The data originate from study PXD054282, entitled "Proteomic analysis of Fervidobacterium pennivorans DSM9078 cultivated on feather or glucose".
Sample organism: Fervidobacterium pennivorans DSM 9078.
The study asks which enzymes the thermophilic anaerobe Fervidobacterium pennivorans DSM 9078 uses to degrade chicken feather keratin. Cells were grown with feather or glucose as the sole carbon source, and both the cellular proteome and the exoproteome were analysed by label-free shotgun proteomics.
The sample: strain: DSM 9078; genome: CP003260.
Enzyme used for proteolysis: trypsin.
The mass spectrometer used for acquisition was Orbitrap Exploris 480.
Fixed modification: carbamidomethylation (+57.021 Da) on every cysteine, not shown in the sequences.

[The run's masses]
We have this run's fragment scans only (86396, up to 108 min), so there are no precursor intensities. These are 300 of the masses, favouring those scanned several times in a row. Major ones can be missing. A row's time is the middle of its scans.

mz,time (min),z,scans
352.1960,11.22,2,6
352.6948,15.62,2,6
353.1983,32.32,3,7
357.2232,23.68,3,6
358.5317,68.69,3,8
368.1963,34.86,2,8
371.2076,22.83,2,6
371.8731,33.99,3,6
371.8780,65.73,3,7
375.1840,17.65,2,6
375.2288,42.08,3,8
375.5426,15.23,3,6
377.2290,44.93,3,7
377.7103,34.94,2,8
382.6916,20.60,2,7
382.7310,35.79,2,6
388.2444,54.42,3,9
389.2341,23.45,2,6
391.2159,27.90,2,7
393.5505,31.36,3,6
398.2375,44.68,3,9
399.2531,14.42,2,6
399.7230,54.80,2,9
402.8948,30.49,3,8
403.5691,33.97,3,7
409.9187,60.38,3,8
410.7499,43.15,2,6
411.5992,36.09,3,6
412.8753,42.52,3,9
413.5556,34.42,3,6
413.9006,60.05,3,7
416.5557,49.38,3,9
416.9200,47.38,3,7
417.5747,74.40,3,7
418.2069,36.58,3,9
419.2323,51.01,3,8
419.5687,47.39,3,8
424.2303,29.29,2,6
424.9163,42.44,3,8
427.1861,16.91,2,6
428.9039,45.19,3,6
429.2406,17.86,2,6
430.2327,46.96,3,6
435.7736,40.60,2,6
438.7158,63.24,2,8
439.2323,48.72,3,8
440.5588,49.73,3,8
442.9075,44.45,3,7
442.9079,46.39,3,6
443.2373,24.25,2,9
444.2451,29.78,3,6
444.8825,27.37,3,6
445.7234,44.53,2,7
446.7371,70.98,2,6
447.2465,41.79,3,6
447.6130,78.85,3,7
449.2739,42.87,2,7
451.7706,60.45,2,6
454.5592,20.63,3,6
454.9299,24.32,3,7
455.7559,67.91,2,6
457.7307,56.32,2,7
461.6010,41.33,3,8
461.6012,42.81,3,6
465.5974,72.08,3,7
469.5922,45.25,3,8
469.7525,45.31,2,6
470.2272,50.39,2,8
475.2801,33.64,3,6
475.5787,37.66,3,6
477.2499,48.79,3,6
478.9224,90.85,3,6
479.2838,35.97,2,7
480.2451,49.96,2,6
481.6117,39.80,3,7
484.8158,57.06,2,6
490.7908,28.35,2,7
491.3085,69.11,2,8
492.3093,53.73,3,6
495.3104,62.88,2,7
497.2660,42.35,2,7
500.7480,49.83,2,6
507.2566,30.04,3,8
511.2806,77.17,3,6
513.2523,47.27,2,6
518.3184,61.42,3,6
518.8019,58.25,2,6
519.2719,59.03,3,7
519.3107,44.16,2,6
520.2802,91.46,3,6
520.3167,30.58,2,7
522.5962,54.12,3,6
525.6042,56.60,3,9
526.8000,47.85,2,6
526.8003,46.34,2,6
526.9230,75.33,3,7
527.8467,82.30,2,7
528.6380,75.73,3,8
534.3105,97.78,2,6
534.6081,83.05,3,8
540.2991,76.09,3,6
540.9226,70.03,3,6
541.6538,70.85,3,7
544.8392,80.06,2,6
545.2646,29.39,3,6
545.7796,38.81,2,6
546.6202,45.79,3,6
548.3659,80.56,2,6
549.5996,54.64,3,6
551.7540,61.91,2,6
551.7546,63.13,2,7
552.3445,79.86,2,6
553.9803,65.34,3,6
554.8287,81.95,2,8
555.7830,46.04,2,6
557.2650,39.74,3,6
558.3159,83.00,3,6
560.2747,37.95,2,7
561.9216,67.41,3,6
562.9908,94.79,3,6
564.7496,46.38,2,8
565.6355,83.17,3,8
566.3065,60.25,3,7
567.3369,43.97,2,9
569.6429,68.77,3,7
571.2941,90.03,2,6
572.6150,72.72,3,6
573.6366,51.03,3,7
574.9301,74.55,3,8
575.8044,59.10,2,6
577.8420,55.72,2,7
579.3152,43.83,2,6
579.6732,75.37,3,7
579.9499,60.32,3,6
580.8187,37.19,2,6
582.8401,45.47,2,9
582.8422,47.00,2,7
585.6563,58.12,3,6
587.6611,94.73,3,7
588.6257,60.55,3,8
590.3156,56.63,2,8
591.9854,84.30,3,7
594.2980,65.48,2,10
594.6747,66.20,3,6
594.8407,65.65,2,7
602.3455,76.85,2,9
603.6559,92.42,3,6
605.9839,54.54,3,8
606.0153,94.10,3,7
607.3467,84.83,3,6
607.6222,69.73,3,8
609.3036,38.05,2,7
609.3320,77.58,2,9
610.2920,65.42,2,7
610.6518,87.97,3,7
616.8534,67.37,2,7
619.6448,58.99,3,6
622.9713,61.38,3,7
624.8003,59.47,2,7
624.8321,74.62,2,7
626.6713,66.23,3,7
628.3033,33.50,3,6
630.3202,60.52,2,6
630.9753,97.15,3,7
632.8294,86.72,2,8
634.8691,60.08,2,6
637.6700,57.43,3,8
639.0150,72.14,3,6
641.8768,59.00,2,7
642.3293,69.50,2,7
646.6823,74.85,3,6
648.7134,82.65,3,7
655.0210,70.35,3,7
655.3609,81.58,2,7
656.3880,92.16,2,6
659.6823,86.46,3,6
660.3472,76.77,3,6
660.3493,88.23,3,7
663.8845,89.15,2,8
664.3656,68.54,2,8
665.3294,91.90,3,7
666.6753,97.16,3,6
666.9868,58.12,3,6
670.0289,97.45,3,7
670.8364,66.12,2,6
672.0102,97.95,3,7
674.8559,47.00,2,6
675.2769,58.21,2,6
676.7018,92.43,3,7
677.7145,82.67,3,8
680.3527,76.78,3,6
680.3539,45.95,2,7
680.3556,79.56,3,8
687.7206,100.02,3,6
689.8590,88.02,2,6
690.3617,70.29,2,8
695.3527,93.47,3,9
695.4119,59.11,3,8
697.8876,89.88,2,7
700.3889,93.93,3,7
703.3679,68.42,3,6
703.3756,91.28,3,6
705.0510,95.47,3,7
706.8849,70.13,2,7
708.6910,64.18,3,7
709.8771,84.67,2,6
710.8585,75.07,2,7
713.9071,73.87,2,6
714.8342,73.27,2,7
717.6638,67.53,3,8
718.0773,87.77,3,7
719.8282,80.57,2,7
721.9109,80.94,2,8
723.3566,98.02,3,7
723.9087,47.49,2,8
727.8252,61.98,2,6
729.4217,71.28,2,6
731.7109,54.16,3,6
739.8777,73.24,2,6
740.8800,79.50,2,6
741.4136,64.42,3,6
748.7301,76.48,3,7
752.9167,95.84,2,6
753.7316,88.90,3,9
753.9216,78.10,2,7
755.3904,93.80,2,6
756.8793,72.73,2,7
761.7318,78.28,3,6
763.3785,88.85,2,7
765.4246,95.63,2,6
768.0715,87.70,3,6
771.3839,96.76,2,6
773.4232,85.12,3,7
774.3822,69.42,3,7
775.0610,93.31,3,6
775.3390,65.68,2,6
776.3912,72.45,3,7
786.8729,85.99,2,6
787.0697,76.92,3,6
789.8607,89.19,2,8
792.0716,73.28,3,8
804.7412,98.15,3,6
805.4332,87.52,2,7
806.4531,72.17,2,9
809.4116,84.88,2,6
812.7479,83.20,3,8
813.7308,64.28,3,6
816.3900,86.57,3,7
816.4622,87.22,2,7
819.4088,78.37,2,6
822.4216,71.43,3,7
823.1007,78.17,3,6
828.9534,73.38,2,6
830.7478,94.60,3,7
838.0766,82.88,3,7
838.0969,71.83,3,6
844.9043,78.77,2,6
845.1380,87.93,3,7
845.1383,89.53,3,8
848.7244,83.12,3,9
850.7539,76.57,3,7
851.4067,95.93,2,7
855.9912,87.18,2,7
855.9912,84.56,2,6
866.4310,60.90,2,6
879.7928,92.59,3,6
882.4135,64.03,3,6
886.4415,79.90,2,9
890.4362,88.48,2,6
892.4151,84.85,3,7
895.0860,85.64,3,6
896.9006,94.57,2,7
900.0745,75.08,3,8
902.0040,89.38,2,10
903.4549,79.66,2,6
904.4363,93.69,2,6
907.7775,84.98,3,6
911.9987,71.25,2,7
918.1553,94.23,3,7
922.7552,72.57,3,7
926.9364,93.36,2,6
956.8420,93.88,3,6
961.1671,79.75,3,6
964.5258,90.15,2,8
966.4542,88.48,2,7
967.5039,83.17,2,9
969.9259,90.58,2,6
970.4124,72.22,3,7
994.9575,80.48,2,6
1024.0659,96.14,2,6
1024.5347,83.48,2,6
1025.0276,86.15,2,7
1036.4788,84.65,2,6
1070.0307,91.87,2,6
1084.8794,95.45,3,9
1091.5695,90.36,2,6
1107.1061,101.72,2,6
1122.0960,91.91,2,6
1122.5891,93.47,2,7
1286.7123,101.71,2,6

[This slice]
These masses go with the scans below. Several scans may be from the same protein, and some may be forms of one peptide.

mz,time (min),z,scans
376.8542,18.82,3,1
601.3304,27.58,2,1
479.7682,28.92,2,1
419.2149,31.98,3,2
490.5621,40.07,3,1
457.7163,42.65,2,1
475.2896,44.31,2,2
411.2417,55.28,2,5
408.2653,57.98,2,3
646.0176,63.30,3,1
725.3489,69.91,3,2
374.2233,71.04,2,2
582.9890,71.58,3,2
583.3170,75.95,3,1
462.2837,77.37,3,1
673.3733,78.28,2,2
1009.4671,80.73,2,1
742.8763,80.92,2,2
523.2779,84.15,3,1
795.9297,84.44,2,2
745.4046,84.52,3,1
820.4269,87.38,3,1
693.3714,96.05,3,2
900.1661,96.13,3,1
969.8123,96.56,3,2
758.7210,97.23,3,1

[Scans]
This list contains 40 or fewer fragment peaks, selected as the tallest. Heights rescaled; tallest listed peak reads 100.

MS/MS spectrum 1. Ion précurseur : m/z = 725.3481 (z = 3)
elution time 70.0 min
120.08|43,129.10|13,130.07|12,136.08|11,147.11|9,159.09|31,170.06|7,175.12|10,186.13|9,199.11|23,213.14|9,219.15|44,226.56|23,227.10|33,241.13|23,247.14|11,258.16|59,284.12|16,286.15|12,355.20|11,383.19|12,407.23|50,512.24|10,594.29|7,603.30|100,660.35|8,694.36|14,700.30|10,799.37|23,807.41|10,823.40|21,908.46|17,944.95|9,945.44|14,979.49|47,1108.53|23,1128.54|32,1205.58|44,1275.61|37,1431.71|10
Top hit: WVSGPESGVFGYTFNNEKR
Est. probability: 90%
Ion assignments:
a2	258.16
imm. F	120.08
y10	1275.61
y9	1128.54
imm. W	159.09
y7	908.46
internal GPE	284.12
b2	286.15
imm. Y	136.08
y6	807.41
y1	175.12
y12	1431.71
y17++	944.95
y5	660.35

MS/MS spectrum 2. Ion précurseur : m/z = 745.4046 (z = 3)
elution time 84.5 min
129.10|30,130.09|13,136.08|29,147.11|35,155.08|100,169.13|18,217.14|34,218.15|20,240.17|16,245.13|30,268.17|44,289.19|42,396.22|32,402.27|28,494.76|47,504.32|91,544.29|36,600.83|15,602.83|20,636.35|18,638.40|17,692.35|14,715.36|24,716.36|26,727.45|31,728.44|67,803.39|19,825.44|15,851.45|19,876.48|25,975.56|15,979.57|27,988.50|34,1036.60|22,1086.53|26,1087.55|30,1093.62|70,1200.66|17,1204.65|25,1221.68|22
Top hit: RLPNGWTYATVVLEKDLMK
Est. probability: 90%
Ion assignments:
b8++	494.76
y1	147.11
b8	988.50
y1-H2O	129.10
imm. Y	136.08
y7	876.48
y8	975.56
b7	825.44
y1-NH3	130.09

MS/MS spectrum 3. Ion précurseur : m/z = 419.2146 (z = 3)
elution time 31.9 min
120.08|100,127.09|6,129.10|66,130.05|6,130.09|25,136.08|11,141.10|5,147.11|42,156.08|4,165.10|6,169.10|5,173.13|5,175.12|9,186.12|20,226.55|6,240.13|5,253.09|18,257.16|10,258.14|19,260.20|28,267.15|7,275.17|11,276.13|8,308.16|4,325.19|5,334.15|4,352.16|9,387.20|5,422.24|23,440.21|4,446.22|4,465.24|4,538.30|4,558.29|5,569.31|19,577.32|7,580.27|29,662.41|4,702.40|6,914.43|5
Top hit: NVKDTEFFQK
Est. probability: 99%
Ion assignments:
imm. F	120.08
y1-H2O	129.10
y1	147.11
y1-NH3	130.09
y3	422.24
a2	186.12
y2-NH3	258.14
y4	569.31
y2	275.17
y2-H2O	257.16
internal FQ	276.13
y7	914.43
b5	558.29
b3-NH3	325.19
b4-NH3	440.21

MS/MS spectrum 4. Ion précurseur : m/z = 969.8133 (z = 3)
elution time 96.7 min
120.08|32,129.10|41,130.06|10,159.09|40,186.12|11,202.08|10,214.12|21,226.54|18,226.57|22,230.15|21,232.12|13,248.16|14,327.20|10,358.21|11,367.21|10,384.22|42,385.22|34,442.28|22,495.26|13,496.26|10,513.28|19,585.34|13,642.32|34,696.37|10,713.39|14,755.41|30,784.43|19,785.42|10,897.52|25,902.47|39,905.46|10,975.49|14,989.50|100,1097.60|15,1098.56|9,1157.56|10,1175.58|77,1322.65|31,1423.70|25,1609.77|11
Top hit: TKQNLQALAENSGETFWSFIEQHTK
Est. probability: 99%
Ion assignments:
y8	989.50
y9	1175.58
internal QALA	384.22
y1-H2O	129.10
imm. W	159.09
y7	902.47
y5	642.32
y3	385.22
imm. F	120.08
y10	1322.65
y6	755.41
b8	897.52
y11	1423.70
b2	230.15
b7	784.43
y4	513.28
b10	1097.60
y2	248.16
b6	713.39
y8++	495.26
b5	585.34
y13	1609.77
b3	358.21
y3-H2O	367.21
y4-NH3	496.26
b6-NH3	696.37
internal NS	202.08

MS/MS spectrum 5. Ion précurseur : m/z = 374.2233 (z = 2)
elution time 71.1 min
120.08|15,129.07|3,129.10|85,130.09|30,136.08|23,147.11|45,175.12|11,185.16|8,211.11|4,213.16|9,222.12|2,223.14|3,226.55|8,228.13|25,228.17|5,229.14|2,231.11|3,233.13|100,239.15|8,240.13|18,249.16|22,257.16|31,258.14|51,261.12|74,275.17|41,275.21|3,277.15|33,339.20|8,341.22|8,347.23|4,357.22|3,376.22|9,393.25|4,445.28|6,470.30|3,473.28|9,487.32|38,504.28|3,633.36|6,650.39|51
Top hit: no peptide assigned

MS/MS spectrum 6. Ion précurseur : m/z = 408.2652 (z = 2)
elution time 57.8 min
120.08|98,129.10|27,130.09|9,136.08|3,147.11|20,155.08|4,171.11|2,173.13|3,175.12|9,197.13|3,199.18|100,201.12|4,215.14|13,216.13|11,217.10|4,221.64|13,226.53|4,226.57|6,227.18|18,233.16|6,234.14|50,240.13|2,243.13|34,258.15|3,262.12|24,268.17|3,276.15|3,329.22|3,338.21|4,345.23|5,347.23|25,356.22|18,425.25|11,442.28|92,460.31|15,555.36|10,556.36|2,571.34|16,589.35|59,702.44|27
Top hit: LIELLSK
Est. probability: 30%
Close rivals: LLELISK (confidence 30%); LIEILSK (confidence 30%); LIELISK (confidence 10%)
Ion assignments (best match):
a2	199.18
y5	589.35
y2	234.14
internal IE	243.13
y6	702.44
y1-H2O	129.10
y3	347.23
y1	147.11
b3	356.22
b2	227.18
y5-H2O	571.34
y4	460.31
internal IE-CO	215.14
y2-H2O	216.13
y1-NH3	130.09
internal LS	201.12
b3-H2O	338.21
internal LS-CO	173.13
y3-H2O	329.22

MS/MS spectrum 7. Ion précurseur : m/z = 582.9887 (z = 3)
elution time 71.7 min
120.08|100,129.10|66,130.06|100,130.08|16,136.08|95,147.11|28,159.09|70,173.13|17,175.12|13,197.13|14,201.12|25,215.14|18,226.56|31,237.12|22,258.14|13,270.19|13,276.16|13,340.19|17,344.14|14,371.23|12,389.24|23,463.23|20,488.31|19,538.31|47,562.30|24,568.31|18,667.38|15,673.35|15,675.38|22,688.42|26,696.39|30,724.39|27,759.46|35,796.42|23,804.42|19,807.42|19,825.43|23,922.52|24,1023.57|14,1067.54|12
Against scan 2, the neutral mass is about 487.25 Da lighter. Shared peaks include that scan's b7 and y1. Shifted by that mass: scan 2's y7 to 389.24 (y3 here), y8 to 488.31 (y4 here).
Top hit: RLPNGWTYATVVLEK
Est. probability: 99%
Ion assignments:
imm. Y	136.08
imm. W	159.09
y1-H2O	129.10
b5	538.31
y7	759.46
y1	147.11
b6	724.39
y6	688.42
internal TV	201.12
y8	922.52
b7	825.43
y3	389.24
b7-H2O	807.42
y4	488.31
internal TV-CO	173.13
y1-NH3	130.08
y9	1023.57
y2-H2O	258.14
b2	270.19
b3-H2O++	175.12
y2	276.16
y3-H2O	371.23
Probably co-isolated: KINPDVEFEIVNMAK/3 at m/z 582.97, with y4 463.23, y5 562.30, b5 568.31, b6 667.38, y6 675.38, b7 796.42

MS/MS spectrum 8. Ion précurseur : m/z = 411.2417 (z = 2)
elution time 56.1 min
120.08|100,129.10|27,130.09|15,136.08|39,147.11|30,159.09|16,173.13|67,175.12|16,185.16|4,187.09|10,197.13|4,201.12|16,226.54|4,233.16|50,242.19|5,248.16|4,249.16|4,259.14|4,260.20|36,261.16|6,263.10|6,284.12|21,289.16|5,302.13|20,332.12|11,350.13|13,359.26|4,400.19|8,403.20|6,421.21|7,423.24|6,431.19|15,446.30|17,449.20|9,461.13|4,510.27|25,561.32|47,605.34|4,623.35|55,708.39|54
Top hit: LFDSVIK
Est. probability: 99%
Ion assignments:
imm. F	120.08
y6	708.39
a2	233.16
y5	561.32
y2	260.20
y1	147.11
y1-H2O	129.10
internal DSV-H2O	284.12
internal DSV	302.13
y4	446.30
y1-NH3	130.09
internal FDS	350.13
internal FDS-H2O	332.12
internal FDSV	449.20
b2	261.16
internal FD	263.10
y2-H2O	242.19
y3	359.26

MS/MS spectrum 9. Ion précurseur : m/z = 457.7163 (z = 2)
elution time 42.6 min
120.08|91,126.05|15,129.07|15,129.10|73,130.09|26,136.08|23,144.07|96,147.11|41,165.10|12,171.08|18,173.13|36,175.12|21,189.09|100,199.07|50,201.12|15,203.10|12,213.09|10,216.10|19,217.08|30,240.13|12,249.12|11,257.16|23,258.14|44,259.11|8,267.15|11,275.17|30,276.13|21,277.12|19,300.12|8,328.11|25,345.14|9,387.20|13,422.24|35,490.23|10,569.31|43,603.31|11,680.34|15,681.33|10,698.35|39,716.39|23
Against scan 3, the neutral mass is about 341.20 Da lighter. Shared peaks include scan 3's y1, y2, y3 and y4. Shifted by that mass: scan 3's b5 to 217.08 (b2 here).
Top hit: DTEFFQK
Est. probability: 99%
Ion assignments:
a2	189.09
imm. F	120.08
y1-H2O	129.10
b2-H2O	199.07
y2-NH3	258.14
y4	569.31
y1	147.11
y5	698.35
y3	422.24
b2	217.08
y2	275.17
y1-NH3	130.09
b3-H2O	328.11
y2-H2O	257.16
internal FQ	276.13
internal EF	277.12
y5-H2O	680.34
internal EF-CO	249.12
internal EF-H2O	259.11

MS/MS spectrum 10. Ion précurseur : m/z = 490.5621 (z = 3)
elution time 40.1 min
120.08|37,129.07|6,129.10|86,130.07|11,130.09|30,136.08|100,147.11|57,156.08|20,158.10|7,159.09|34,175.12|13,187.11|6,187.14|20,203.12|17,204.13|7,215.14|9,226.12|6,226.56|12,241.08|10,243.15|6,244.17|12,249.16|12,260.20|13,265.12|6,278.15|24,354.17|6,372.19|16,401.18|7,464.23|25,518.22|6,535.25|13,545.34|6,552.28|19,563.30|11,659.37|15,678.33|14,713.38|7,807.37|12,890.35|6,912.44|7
Top hit: KNEYQEDVWMK
Est. probability: 99%
Ion assignments:
imm. Y	136.08
y1-H2O	129.10
y1	147.11
imm. W	159.09
y1-NH3	130.09
y3	464.23
y2	278.15
b3	372.19
y5	678.33
b4	535.25
y6	807.37
y4	563.30
internal DVW	401.18
b3-H2O	354.17
b4-NH3	518.22
b2	243.15
b2-NH3	226.12
b7-NH3	890.35

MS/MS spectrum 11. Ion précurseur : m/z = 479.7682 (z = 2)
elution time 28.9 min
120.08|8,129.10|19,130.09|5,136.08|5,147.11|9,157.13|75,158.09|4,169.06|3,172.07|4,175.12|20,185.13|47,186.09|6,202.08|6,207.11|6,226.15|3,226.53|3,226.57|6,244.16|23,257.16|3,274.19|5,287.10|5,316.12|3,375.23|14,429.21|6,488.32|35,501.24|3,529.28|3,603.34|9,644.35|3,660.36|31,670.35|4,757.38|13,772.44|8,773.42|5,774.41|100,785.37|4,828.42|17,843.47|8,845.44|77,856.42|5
Top hit: IANGDLTVR
Est. probability: 99%
Ion assignments:
y7	774.41
y8	845.44
a2	157.13
b2	185.13
y4	488.32
y6	660.36
y1	175.12
y8-NH3	828.42
y3	375.23
y7-NH3	757.38
y5	603.34
internal AN	186.09
y2	274.19
internal NGD	287.10
internal NG	172.07
y1-NH3	158.09
y2-NH3	257.16

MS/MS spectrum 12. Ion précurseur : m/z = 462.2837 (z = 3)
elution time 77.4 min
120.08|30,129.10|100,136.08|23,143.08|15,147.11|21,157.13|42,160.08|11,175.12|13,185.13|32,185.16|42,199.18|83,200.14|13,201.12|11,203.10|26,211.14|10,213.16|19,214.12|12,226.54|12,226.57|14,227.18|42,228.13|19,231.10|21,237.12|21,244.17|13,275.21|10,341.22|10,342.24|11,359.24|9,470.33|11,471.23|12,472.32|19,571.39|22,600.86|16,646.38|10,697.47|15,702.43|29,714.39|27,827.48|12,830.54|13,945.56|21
Top hit: LAAALDKMVLALR
Est. probability: 99%
Ion assignments:
a2	157.13
b2	185.13
y6	702.43
y5	571.39
y8	945.56
y4	472.32
y11++	600.86
y7	830.54
y1	175.12
internal AAA	214.12
y3	359.24

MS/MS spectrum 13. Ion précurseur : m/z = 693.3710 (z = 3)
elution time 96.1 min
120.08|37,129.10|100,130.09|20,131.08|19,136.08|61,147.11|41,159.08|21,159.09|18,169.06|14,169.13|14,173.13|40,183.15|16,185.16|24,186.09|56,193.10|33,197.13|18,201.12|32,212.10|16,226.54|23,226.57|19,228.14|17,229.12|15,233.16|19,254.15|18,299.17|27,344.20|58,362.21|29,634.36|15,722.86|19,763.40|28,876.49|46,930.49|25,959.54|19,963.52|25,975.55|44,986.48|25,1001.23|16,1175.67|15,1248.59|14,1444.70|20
Against scan 2, this peptide measures about 156.10 Da lighter. Recurring here: that scan's y1, y7 and y8.
Top hit: LPNGWTYATVVLEKDLMK
Est. probability: 90%
Ion assignments:
y1-H2O	129.10
imm. Y	136.08
y7	876.49
y8	975.55
y1	147.11
y6	763.40
b9-H2O	986.48
y1-NH3	130.09
imm. W	159.09
a2	183.15
y10	1175.67
y5	634.36

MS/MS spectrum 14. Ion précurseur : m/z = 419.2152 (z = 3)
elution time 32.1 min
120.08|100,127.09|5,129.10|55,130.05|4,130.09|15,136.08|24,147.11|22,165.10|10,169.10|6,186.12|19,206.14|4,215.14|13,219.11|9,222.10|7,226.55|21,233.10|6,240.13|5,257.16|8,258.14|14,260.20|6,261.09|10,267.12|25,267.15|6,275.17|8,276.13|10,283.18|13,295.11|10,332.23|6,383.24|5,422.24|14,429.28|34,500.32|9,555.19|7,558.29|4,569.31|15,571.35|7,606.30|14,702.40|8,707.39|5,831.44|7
Same precursor as scan 3 and at about the same time. Recurring here: scan 3's b5, y1, y2, y3 and y4.
Top hit: NVKDTEFFQK
Est. probability: 99%
Ion assignments:
imm. F	120.08
y1-H2O	129.10
y1	147.11
a2	186.12
y1-NH3	130.09
y4	569.31
y2-NH3	258.14
y3	422.24
y2-H2O	257.16
y2	275.17
b5	558.29

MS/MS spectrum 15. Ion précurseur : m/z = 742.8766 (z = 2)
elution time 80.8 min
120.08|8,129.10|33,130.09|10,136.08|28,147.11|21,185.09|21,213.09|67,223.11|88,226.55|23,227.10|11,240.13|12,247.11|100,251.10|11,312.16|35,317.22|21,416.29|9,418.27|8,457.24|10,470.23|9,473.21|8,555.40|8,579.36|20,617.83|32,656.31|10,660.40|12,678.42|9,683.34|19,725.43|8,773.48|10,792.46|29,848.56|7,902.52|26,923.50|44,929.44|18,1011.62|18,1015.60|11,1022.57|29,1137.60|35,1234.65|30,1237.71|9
Top hit: SYPDVMNVYVGLK
Est. probability: 99%
Ion assignments:
a2	223.11
internal PD	213.09
y8	923.50
internal PDV	312.16
y10	1137.60
y1-H2O	129.10
y11++	617.83
y11	1234.65
y9	1022.57
y7	792.46
imm. Y	136.08
y3	317.22
y1	147.11
internal PD-CO	185.09
y5	579.36
b2	251.10
internal PDVMNV	656.31
y1-NH3	130.09
y6	678.42
y4	416.29

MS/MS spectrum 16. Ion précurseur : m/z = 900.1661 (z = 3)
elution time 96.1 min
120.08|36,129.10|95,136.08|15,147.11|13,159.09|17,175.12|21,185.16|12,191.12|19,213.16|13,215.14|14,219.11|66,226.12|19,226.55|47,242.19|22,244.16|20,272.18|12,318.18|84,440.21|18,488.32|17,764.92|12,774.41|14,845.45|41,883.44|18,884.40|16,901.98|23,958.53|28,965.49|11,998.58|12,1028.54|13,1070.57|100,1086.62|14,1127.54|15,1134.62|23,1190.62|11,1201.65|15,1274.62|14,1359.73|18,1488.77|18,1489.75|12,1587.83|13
Compared with scan 11, the neutral mass is about 1739.95 Da heavier. Recurring here: that scan's y1, y4, y7 and y8.
Top hit: AFVIKPINDIVESADKIANGDLTVR
Est. probability: 99%
Ion assignments:
y20++	1070.57
b3	318.18
b2	219.11
y8	845.45
imm. F	120.08
y9	958.53
y21++	1134.62
internal IK	242.19
y1	175.12
a2	191.12
y14	1488.77
internal PIND	440.21
y13	1359.73
y4	488.32
y11	1201.65
internal LT	215.14
y7	774.41
y10	1086.62
y15	1587.83
internal VI	213.16
internal VI-CO	185.16
b9	998.58
y18++	965.49

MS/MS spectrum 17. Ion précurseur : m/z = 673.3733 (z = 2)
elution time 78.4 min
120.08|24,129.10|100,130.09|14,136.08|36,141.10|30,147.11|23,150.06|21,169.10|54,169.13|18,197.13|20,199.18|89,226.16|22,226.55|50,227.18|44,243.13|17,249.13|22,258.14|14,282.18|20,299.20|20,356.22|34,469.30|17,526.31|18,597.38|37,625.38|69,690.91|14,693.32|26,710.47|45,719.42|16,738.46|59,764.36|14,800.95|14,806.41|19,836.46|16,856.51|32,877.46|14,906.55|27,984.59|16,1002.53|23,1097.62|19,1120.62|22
Top hit: LIELLSKDANVM
Est. probability: 99%
Ion assignments:
a2	199.18
b2	227.18
b3	356.22
y2	249.13
y1	150.06
b10	1097.62
b4	469.30
y7	764.36

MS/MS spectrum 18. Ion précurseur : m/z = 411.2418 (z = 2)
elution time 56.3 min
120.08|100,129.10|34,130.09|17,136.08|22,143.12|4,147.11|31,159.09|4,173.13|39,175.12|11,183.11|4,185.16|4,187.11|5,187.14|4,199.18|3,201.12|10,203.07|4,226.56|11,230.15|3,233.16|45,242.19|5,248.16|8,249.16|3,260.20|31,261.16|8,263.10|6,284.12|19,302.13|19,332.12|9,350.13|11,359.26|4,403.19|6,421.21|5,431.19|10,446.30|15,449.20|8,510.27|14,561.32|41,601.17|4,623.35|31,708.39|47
Same precursor as scan 8 and at about the same time. Recurring here: scan 8's b2, y1, y2, y3, y4, y5 and y6.
Top hit: LFDSVIK
Est. probability: 99%
Ion assignments:
imm. F	120.08
y6	708.39
a2	233.16
y5	561.32
y1-H2O	129.10
y2	260.20
y1	147.11
internal DSV-H2O	284.12
internal DSV	302.13
y1-NH3	130.09
y4	446.30
internal FDS	350.13
internal FDS-H2O	332.12
b2	261.16
internal FDSV	449.20
internal FD	263.10
y2-H2O	242.19
internal SV	187.11
internal DS	203.07
y3	359.26

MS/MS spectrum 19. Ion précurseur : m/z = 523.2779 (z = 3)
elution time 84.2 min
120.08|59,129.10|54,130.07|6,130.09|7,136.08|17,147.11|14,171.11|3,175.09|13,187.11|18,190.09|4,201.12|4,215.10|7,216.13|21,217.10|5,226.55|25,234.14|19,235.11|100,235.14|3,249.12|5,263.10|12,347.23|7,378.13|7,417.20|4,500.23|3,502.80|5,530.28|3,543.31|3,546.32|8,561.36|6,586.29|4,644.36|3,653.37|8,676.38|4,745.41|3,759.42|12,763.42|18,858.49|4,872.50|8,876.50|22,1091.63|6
Top hit: DFDVSKLSDTLLSK
Est. probability: 99%
Ion assignments:
a2	235.11
imm. F	120.08
y1-H2O	129.10
y8	876.50
y2-H2O	216.13
y2	234.14
y7	763.42
internal VS	187.11
y1	147.11
b2	263.10
y10++	546.32
y12++	653.37
y3	347.23
b3	378.13
internal DV	215.10
y1-NH3	130.09
y5	561.36
y10	1091.63
y9++	502.80
y6	676.38
y8-H2O	858.49
internal LSDT	417.20
internal LS	201.12
y7-H2O	745.41
y12-H2O++	644.36

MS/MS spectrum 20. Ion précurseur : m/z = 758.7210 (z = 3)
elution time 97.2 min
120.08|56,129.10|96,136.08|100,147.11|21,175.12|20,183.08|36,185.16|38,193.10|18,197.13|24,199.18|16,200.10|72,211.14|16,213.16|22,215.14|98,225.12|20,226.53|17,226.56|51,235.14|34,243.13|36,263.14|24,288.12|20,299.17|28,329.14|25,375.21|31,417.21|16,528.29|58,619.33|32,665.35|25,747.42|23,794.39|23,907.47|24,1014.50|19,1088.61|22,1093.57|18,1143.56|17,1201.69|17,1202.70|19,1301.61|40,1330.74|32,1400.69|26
Top hit: ELGYLNAIVSAEGNIIMHSDK
Est. probability: 90%
Ion assignments:
imm. Y	136.08
a2	215.14
y1-H2O	129.10
y12	1301.61
b2	243.13
internal LNA	299.17
y13	1400.69
y1	147.11
b2-H2O	225.12
internal SAE	288.12
y9	1014.50
y10	1143.56

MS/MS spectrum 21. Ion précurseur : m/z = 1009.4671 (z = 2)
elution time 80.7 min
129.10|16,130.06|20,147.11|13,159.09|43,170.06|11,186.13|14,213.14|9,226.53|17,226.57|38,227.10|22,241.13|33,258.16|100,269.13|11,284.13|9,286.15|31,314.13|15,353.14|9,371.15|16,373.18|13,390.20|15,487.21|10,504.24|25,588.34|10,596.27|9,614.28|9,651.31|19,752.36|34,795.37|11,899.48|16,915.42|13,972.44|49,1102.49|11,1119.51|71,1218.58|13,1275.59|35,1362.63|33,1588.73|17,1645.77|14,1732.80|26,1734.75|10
Compared with scan 1, this peptide measures about 156.10 Da lighter. Recurring here: that scan's b2. Moved by the same mass: scan 1's y5 to 504.24 (y4 here), y6 to 651.31 (y5 here), y7 to 752.36 (y6 here), y9 to 972.44 (y8 here), y10 to 1119.51 (y9 here).
Top hit: WVSGPESGVFGYTFNNEK
Est. probability: 99%
Ion assignments:
a2	258.16
y9	1119.51
y8	972.44
imm. W	159.09
y11	1275.59
y6	752.36
y12	1362.63
b2	286.15
y16	1732.80
y4	504.24
internal PE	227.10
y5	651.31
y14	1588.73
internal SGPE	371.15
y1-H2O	129.10
y3	390.20
internal PES	314.13
y10	1218.58
y1	147.11
b3	373.18
y7	915.42
y9-NH3	1102.49
y4-NH3	487.21
internal GPE	284.13

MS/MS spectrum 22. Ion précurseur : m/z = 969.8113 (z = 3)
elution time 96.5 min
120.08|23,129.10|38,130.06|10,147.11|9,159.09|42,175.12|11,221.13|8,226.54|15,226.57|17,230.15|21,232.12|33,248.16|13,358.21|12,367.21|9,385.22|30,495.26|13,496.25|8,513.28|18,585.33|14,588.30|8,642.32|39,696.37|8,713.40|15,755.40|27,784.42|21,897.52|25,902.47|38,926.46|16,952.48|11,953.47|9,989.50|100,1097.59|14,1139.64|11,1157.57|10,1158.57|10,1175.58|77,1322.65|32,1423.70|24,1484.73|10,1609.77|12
The same precursor as scan 4 and at about the same time. Recurring here: scan 4's y5, y6, y7, y8, y9, y10, y11 and y13.
Top hit: TKQNLQALAENSGETFWSFIEQHTK
Est. probability: 99%
Ion assignments:
y8	989.50
y9	1175.58
imm. W	159.09
y5	642.32
y7	902.47
y1-H2O	129.10
y10	1322.65
y3	385.22
y6	755.40
b8	897.52
y11	1423.70
imm. F	120.08
b2	230.15
b7	784.42
y4	513.28
b6	713.40
b5	585.33
b10	1097.59
y4-H2O	495.26
y2	248.16
y13	1609.77
b3	358.21
y9-NH3	1158.57
y9-H2O	1157.57
b14	1484.73
y3-H2O	367.21
y1	147.11
b6-NH3	696.37
y4-NH3	496.25

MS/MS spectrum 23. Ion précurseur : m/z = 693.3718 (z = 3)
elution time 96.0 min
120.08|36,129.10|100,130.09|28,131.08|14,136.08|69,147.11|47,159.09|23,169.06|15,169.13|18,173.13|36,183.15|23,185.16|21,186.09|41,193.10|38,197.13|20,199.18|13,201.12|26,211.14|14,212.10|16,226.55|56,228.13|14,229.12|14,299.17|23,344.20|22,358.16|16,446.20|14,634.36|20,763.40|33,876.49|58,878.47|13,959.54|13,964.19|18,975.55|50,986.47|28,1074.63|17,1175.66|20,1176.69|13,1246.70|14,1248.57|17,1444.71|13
The same precursor as scan 13 and at about the same time. Shared peaks include that scan's y1, y5, y6, y7, y8 and y10.
Top hit: LPNGWTYATVVLEKDLMK
Est. probability: 99%
Ion assignments:
y1-H2O	129.10
imm. Y	136.08
y7	876.49
y8	975.55
y1	147.11
internal TV-CO	173.13
y6	763.40
y1-NH3	130.09
b9-H2O	986.47
internal TV	201.12
imm. W	159.09
a2	183.15
y5	634.36
y10	1175.66
y9	1074.63
internal PN	212.10
y11	1246.70
b2	211.14
internal DL	229.12

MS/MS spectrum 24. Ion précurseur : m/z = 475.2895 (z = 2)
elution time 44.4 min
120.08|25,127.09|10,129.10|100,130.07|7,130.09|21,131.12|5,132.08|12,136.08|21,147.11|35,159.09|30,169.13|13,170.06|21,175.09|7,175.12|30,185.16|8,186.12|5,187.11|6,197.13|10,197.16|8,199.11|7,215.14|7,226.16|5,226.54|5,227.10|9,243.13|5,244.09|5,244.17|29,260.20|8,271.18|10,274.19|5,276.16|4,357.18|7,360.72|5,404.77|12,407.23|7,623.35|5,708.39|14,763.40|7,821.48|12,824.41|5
Against scan 18, this peptide measures about 128.10 Da heavier. The peaks in common include scan 18's y1, y2 and y6.
Top hit: KLFDSVIK
Est. probability: 98%
Ion assignments:
y1-H2O	129.10
y1	147.11
imm. F	120.08
y1-NH3	130.09
y6	708.39
y7	821.48
y2	260.20
y4-NH3++	215.14

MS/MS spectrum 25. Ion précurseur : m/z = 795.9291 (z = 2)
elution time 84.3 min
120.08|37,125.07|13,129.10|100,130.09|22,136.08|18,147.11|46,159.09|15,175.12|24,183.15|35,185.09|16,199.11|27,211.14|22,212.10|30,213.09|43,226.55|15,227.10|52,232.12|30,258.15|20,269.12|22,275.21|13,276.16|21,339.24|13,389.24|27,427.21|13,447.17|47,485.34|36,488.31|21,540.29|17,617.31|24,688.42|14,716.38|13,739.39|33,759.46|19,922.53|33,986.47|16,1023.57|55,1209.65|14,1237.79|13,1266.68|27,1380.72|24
Compared with scan 7, this peptide measures about 156.10 Da lighter. Recurring here: scan 7's y1, y2, y3, y4, y6, y7, y8 and y9.
Top hit: LPNGWTYATVVLEK
Est. probability: 99%
Ion assignments:
y1-H2O	129.10
y9	1023.57
y1	147.11
a2	183.15
y8	922.53
y13++	739.39
internal PN	212.10
y11	1266.68
y3	389.24
y12	1380.72
internal PNG	269.12
y1-NH3	130.09
b2	211.14
y4	488.31
y2	276.16
y2-H2O	258.15
y7	759.46
imm. Y	136.08
b9-H2O	986.47
imm. W	159.09
y10	1209.65
y6	688.42

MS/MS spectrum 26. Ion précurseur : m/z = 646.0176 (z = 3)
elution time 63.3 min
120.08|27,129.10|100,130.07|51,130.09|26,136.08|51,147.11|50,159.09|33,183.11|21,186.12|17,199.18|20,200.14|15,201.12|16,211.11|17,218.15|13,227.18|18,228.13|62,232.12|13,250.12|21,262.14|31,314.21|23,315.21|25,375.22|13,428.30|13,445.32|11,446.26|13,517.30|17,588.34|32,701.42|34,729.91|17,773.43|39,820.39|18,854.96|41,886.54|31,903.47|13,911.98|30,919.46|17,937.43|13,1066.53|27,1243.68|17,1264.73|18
Top hit: INYSSKDEIGKLAAALDK
Est. probability: 99%
Ion assignments:
y1-H2O	129.10
b2	228.13
imm. Y	136.08
y1	147.11
y16++	854.96
y15++	773.43
y7	701.42
y6	588.34
y9	886.54
y2	262.14
y17++	911.98
y1-NH3	130.09
y5	517.30
y12	1243.68
y14++	729.91
b2-NH3	211.11
internal GK	186.12
a2	200.14
b8	937.43
y4	446.26
y17-NH3++	903.47
y3	375.22

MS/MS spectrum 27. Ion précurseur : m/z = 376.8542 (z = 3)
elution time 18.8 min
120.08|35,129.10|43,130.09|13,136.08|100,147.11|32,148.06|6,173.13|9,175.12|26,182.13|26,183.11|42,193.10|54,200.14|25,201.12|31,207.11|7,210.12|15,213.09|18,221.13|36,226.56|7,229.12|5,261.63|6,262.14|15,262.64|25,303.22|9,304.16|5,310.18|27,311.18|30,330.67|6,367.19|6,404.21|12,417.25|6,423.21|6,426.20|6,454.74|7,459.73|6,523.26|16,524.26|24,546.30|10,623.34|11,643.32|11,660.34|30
Top hit: GYTFNNEKR
Est. probability: 99%
Ion assignments:
imm. Y	136.08
a2	193.10
imm. F	120.08
y5	660.34
y1	175.12
y6++	404.21
y5-NH3	643.32
y4	546.30
y2	303.22
y7++	454.74
y5++	330.67

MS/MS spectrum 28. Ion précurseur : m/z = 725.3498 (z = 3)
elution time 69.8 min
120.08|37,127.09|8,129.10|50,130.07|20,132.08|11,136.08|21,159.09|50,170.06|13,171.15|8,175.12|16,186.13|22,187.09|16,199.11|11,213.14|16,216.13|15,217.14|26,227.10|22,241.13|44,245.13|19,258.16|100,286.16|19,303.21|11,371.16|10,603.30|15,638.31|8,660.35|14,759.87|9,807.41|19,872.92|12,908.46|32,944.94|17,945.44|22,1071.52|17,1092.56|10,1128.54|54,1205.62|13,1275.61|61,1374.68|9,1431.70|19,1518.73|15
Same precursor as scan 1 and at about the same time. The peaks in common include scan 1's y1, y5, y6, y7, y9, y10, y12 and y17++.
Top hit: WVSGPESGVFGYTFNNEKR
Est. probability: 99%
Ion assignments:
a2	258.16
y10	1275.61
y9	1128.54
imm. W	159.09
imm. F	120.08
y7	908.46
y17++ isotope	945.44
internal PE	227.10
imm. Y	136.08
y6	807.41
y12	1431.70
b2	286.16
y17++	944.94
y8	1071.52
y1	175.12
y13	1518.73
y5	660.35
y15++	872.92
y2	303.21
internal PE-CO	199.11
internal SGPE	371.16
y11	1374.68
y13++	759.87
y10++	638.31

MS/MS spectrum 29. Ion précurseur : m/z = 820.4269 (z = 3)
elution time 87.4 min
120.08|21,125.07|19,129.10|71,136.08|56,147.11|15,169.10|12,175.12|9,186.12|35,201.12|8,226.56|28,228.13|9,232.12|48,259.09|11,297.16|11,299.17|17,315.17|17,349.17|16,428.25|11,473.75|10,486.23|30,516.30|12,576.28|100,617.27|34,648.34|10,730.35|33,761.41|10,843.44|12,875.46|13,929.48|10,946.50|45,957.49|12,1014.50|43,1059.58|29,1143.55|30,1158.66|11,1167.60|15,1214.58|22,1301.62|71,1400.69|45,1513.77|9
Relative to scan 20, this peptide measures about 185.12 Da heavier. The peaks in common include scan 20's y1, y9, y10, y12 and y13. Shifted by that mass: scan 20's b2 to 428.25 (b4 here).
Top hit: GKELGYLNAIVSAEGNIIMHSDK
Est. probability: 99%
Ion assignments:
y1-H2O	129.10
y12	1301.62
imm. Y	136.08
b9	946.50
y13	1400.69
y9	1014.50
b2	186.12
y5	617.27
y6	730.35
y4	486.23
y10	1143.55
b10	1059.58
y11	1214.58
b3	315.17
internal LNA	299.17
y3	349.17
y1	147.11
b8	875.46
y8	957.49
y7	843.44
b2-NH3	169.10
b3-H2O	297.16
b11	1158.66
b4	428.25
b9++	473.75
b9-NH3	929.48
b6	648.34
b7	761.41
internal LN	228.13
y14	1513.77

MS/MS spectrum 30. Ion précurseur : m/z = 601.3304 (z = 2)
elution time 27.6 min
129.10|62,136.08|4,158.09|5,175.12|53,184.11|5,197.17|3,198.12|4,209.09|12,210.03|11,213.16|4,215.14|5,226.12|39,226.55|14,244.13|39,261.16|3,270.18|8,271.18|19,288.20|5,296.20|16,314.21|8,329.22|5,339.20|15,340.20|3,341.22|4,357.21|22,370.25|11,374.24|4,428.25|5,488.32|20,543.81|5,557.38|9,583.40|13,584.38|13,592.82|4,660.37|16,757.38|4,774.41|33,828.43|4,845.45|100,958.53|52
Against scan 11, this peptide measures about 243.12 Da heavier. The peaks in common include scan 11's y1, y4, y6, y7 and y8. Moved by the same mass: scan 11's b2 to 428.25 (b4 here).
Top hit: DKIANGDLTVR
Est. probability: 99%
Ion assignments:
y8	845.45
y1	175.12
y9	958.53
b2	244.13
b2-H2O	226.12
y7	774.41
b3	357.21
y4	488.32
internal LTV-H2O	296.20
y6	660.37
b3-H2O	339.20
internal LTV	314.21
b4	428.25
internal LT	215.14
y1-NH3	158.09
y10++	543.81
a3	329.22
y8-NH3	828.43
y7-NH3	757.38
precursor-NH3++	592.82

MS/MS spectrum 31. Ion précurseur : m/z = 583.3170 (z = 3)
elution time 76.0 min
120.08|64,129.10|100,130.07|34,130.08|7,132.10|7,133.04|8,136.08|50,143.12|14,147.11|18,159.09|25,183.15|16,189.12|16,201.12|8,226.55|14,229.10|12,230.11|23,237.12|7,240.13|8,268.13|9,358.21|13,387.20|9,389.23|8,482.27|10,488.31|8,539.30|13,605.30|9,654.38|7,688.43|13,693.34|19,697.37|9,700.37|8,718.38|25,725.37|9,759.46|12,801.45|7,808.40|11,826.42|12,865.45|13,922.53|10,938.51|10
Relative to scan 7, this peptide measures about 0.98 Da heavier. Recurring here: that scan's y1, y3, y4, y6, y7 and y8. Shifted by that mass: scan 7's b5 to 539.30, b6 to 725.37, b7 to 826.42.
Top hit: RLPN(+0.98)GWTYATVVLEK
Est. probability: 95%
Ion assignments:
y1-H2O	129.10
imm. Y	136.08
imm. W	159.09
y1	147.11
y6	688.43
b5	539.30
y7	759.46
b7	826.42
b7-H2O	808.40
b4	482.27
y8	922.53
b6	725.37
y3	389.23
y4	488.31
y1-NH3	130.08

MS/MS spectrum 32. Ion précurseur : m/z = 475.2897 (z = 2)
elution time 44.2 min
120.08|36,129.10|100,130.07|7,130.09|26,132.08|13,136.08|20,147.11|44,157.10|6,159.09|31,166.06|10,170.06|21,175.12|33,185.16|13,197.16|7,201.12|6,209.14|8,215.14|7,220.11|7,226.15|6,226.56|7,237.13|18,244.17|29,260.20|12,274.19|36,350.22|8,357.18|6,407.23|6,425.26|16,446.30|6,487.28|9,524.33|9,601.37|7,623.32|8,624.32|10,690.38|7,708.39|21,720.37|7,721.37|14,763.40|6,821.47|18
The same precursor as scan 24 and at about the same time. Shared peaks include that scan's y1, y2, y6 and y7.
Top hit: KLFDSVIK
Est. probability: 99%
Ion assignments:
y1-H2O	129.10
y1	147.11
imm. F	120.08
y1-NH3	130.09
y6	708.39
y7	821.47
y2	260.20
b6	690.38
y4-NH3++	215.14
y4	446.30

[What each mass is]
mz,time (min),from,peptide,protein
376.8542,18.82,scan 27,GYTFNNEKR,Methyl-accepting chemotaxis protein (H9UA26)
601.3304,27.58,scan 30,DKIANGDLTVR,Methyl-accepting chemotaxis protein (H9UA26)
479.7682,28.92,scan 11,IANGDLTVR,Methyl-accepting chemotaxis protein (H9UA26)
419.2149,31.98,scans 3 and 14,NVKDTEFFQK,Methyl-accepting chemotaxis protein (H9UA26)
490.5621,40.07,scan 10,KNEYQEDVWMK,Methyl-accepting chemotaxis protein (H9UA26)
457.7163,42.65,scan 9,DTEFFQK,Methyl-accepting chemotaxis protein (H9UA26)
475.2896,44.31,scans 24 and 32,KLFDSVIK,Methyl-accepting chemotaxis protein (H9UA26)
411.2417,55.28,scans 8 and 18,LFDSVIK,Methyl-accepting chemotaxis protein (H9UA26)
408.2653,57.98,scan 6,LIELLSK (I or L uncertain),Methyl-accepting chemotaxis protein (H9UA26)
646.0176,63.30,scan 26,INYSSKDEIGKLAAALDK,Methyl-accepting chemotaxis protein (H9UA26)
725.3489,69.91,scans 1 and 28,WVSGPESGVFGYTFNNEKR,Methyl-accepting chemotaxis protein (H9UA26)
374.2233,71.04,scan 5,unassigned,-
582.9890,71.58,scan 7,RLPNGWTYATVVLEK,Methyl-accepting chemotaxis protein (H9UA26)
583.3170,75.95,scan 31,RLPN(+0.98)GWTYATVVLEK,Methyl-accepting chemotaxis protein (H9UA26)
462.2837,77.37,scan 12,LAAALDKMVLALR,Methyl-accepting chemotaxis protein (H9UA26)
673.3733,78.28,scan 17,LIELLSKDANVM,Methyl-accepting chemotaxis protein (H9UA26)
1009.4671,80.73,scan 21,WVSGPESGVFGYTFNNEK,Methyl-accepting chemotaxis protein (H9UA26)
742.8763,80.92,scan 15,SYPDVMNVYVGLK,Methyl-accepting chemotaxis protein (H9UA26)
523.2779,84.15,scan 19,DFDVSKLSDTLLSK,Methyl-accepting chemotaxis protein (H9UA26)
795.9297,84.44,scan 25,LPNGWTYATVVLEK,Methyl-accepting chemotaxis protein (H9UA26)
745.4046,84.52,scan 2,RLPNGWTYATVVLEKDLMK,Methyl-accepting chemotaxis protein (H9UA26)
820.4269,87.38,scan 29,GKELGYLNAIVSAEGNIIMHSDK,Methyl-accepting chemotaxis protein (H9UA26)
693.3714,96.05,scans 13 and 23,LPNGWTYATVVLEKDLMK,Methyl-accepting chemotaxis protein (H9UA26)
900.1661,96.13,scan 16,AFVIKPINDIVESADKIANGDLTVR,Methyl-accepting chemotaxis protein (H9UA26)
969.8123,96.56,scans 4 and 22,TKQNLQALAENSGETFWSFIEQHTK,Methyl-accepting chemotaxis protein (H9UA26)
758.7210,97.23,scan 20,ELGYLNAIVSAEGNIIMHSDK,Methyl-accepting chemotaxis protein (H9UA26)

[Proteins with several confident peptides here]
- Scans 1, 2, 3, 4, 6, 7, 8, 9, 10, 11, 12, 13, 14, 15, 16, 17, 18, 19, 20, 21, 22, 23, 24, 25, 26, 27, 28, 29, 30, 31 and 32: 24 peptides of Methyl-accepting chemotaxis protein (Ferpe_0218, H9UA26). These scans cover residues 40-76, 80-111, 180-216, 222-250, 256-274 and 304-352 of its 661 residues.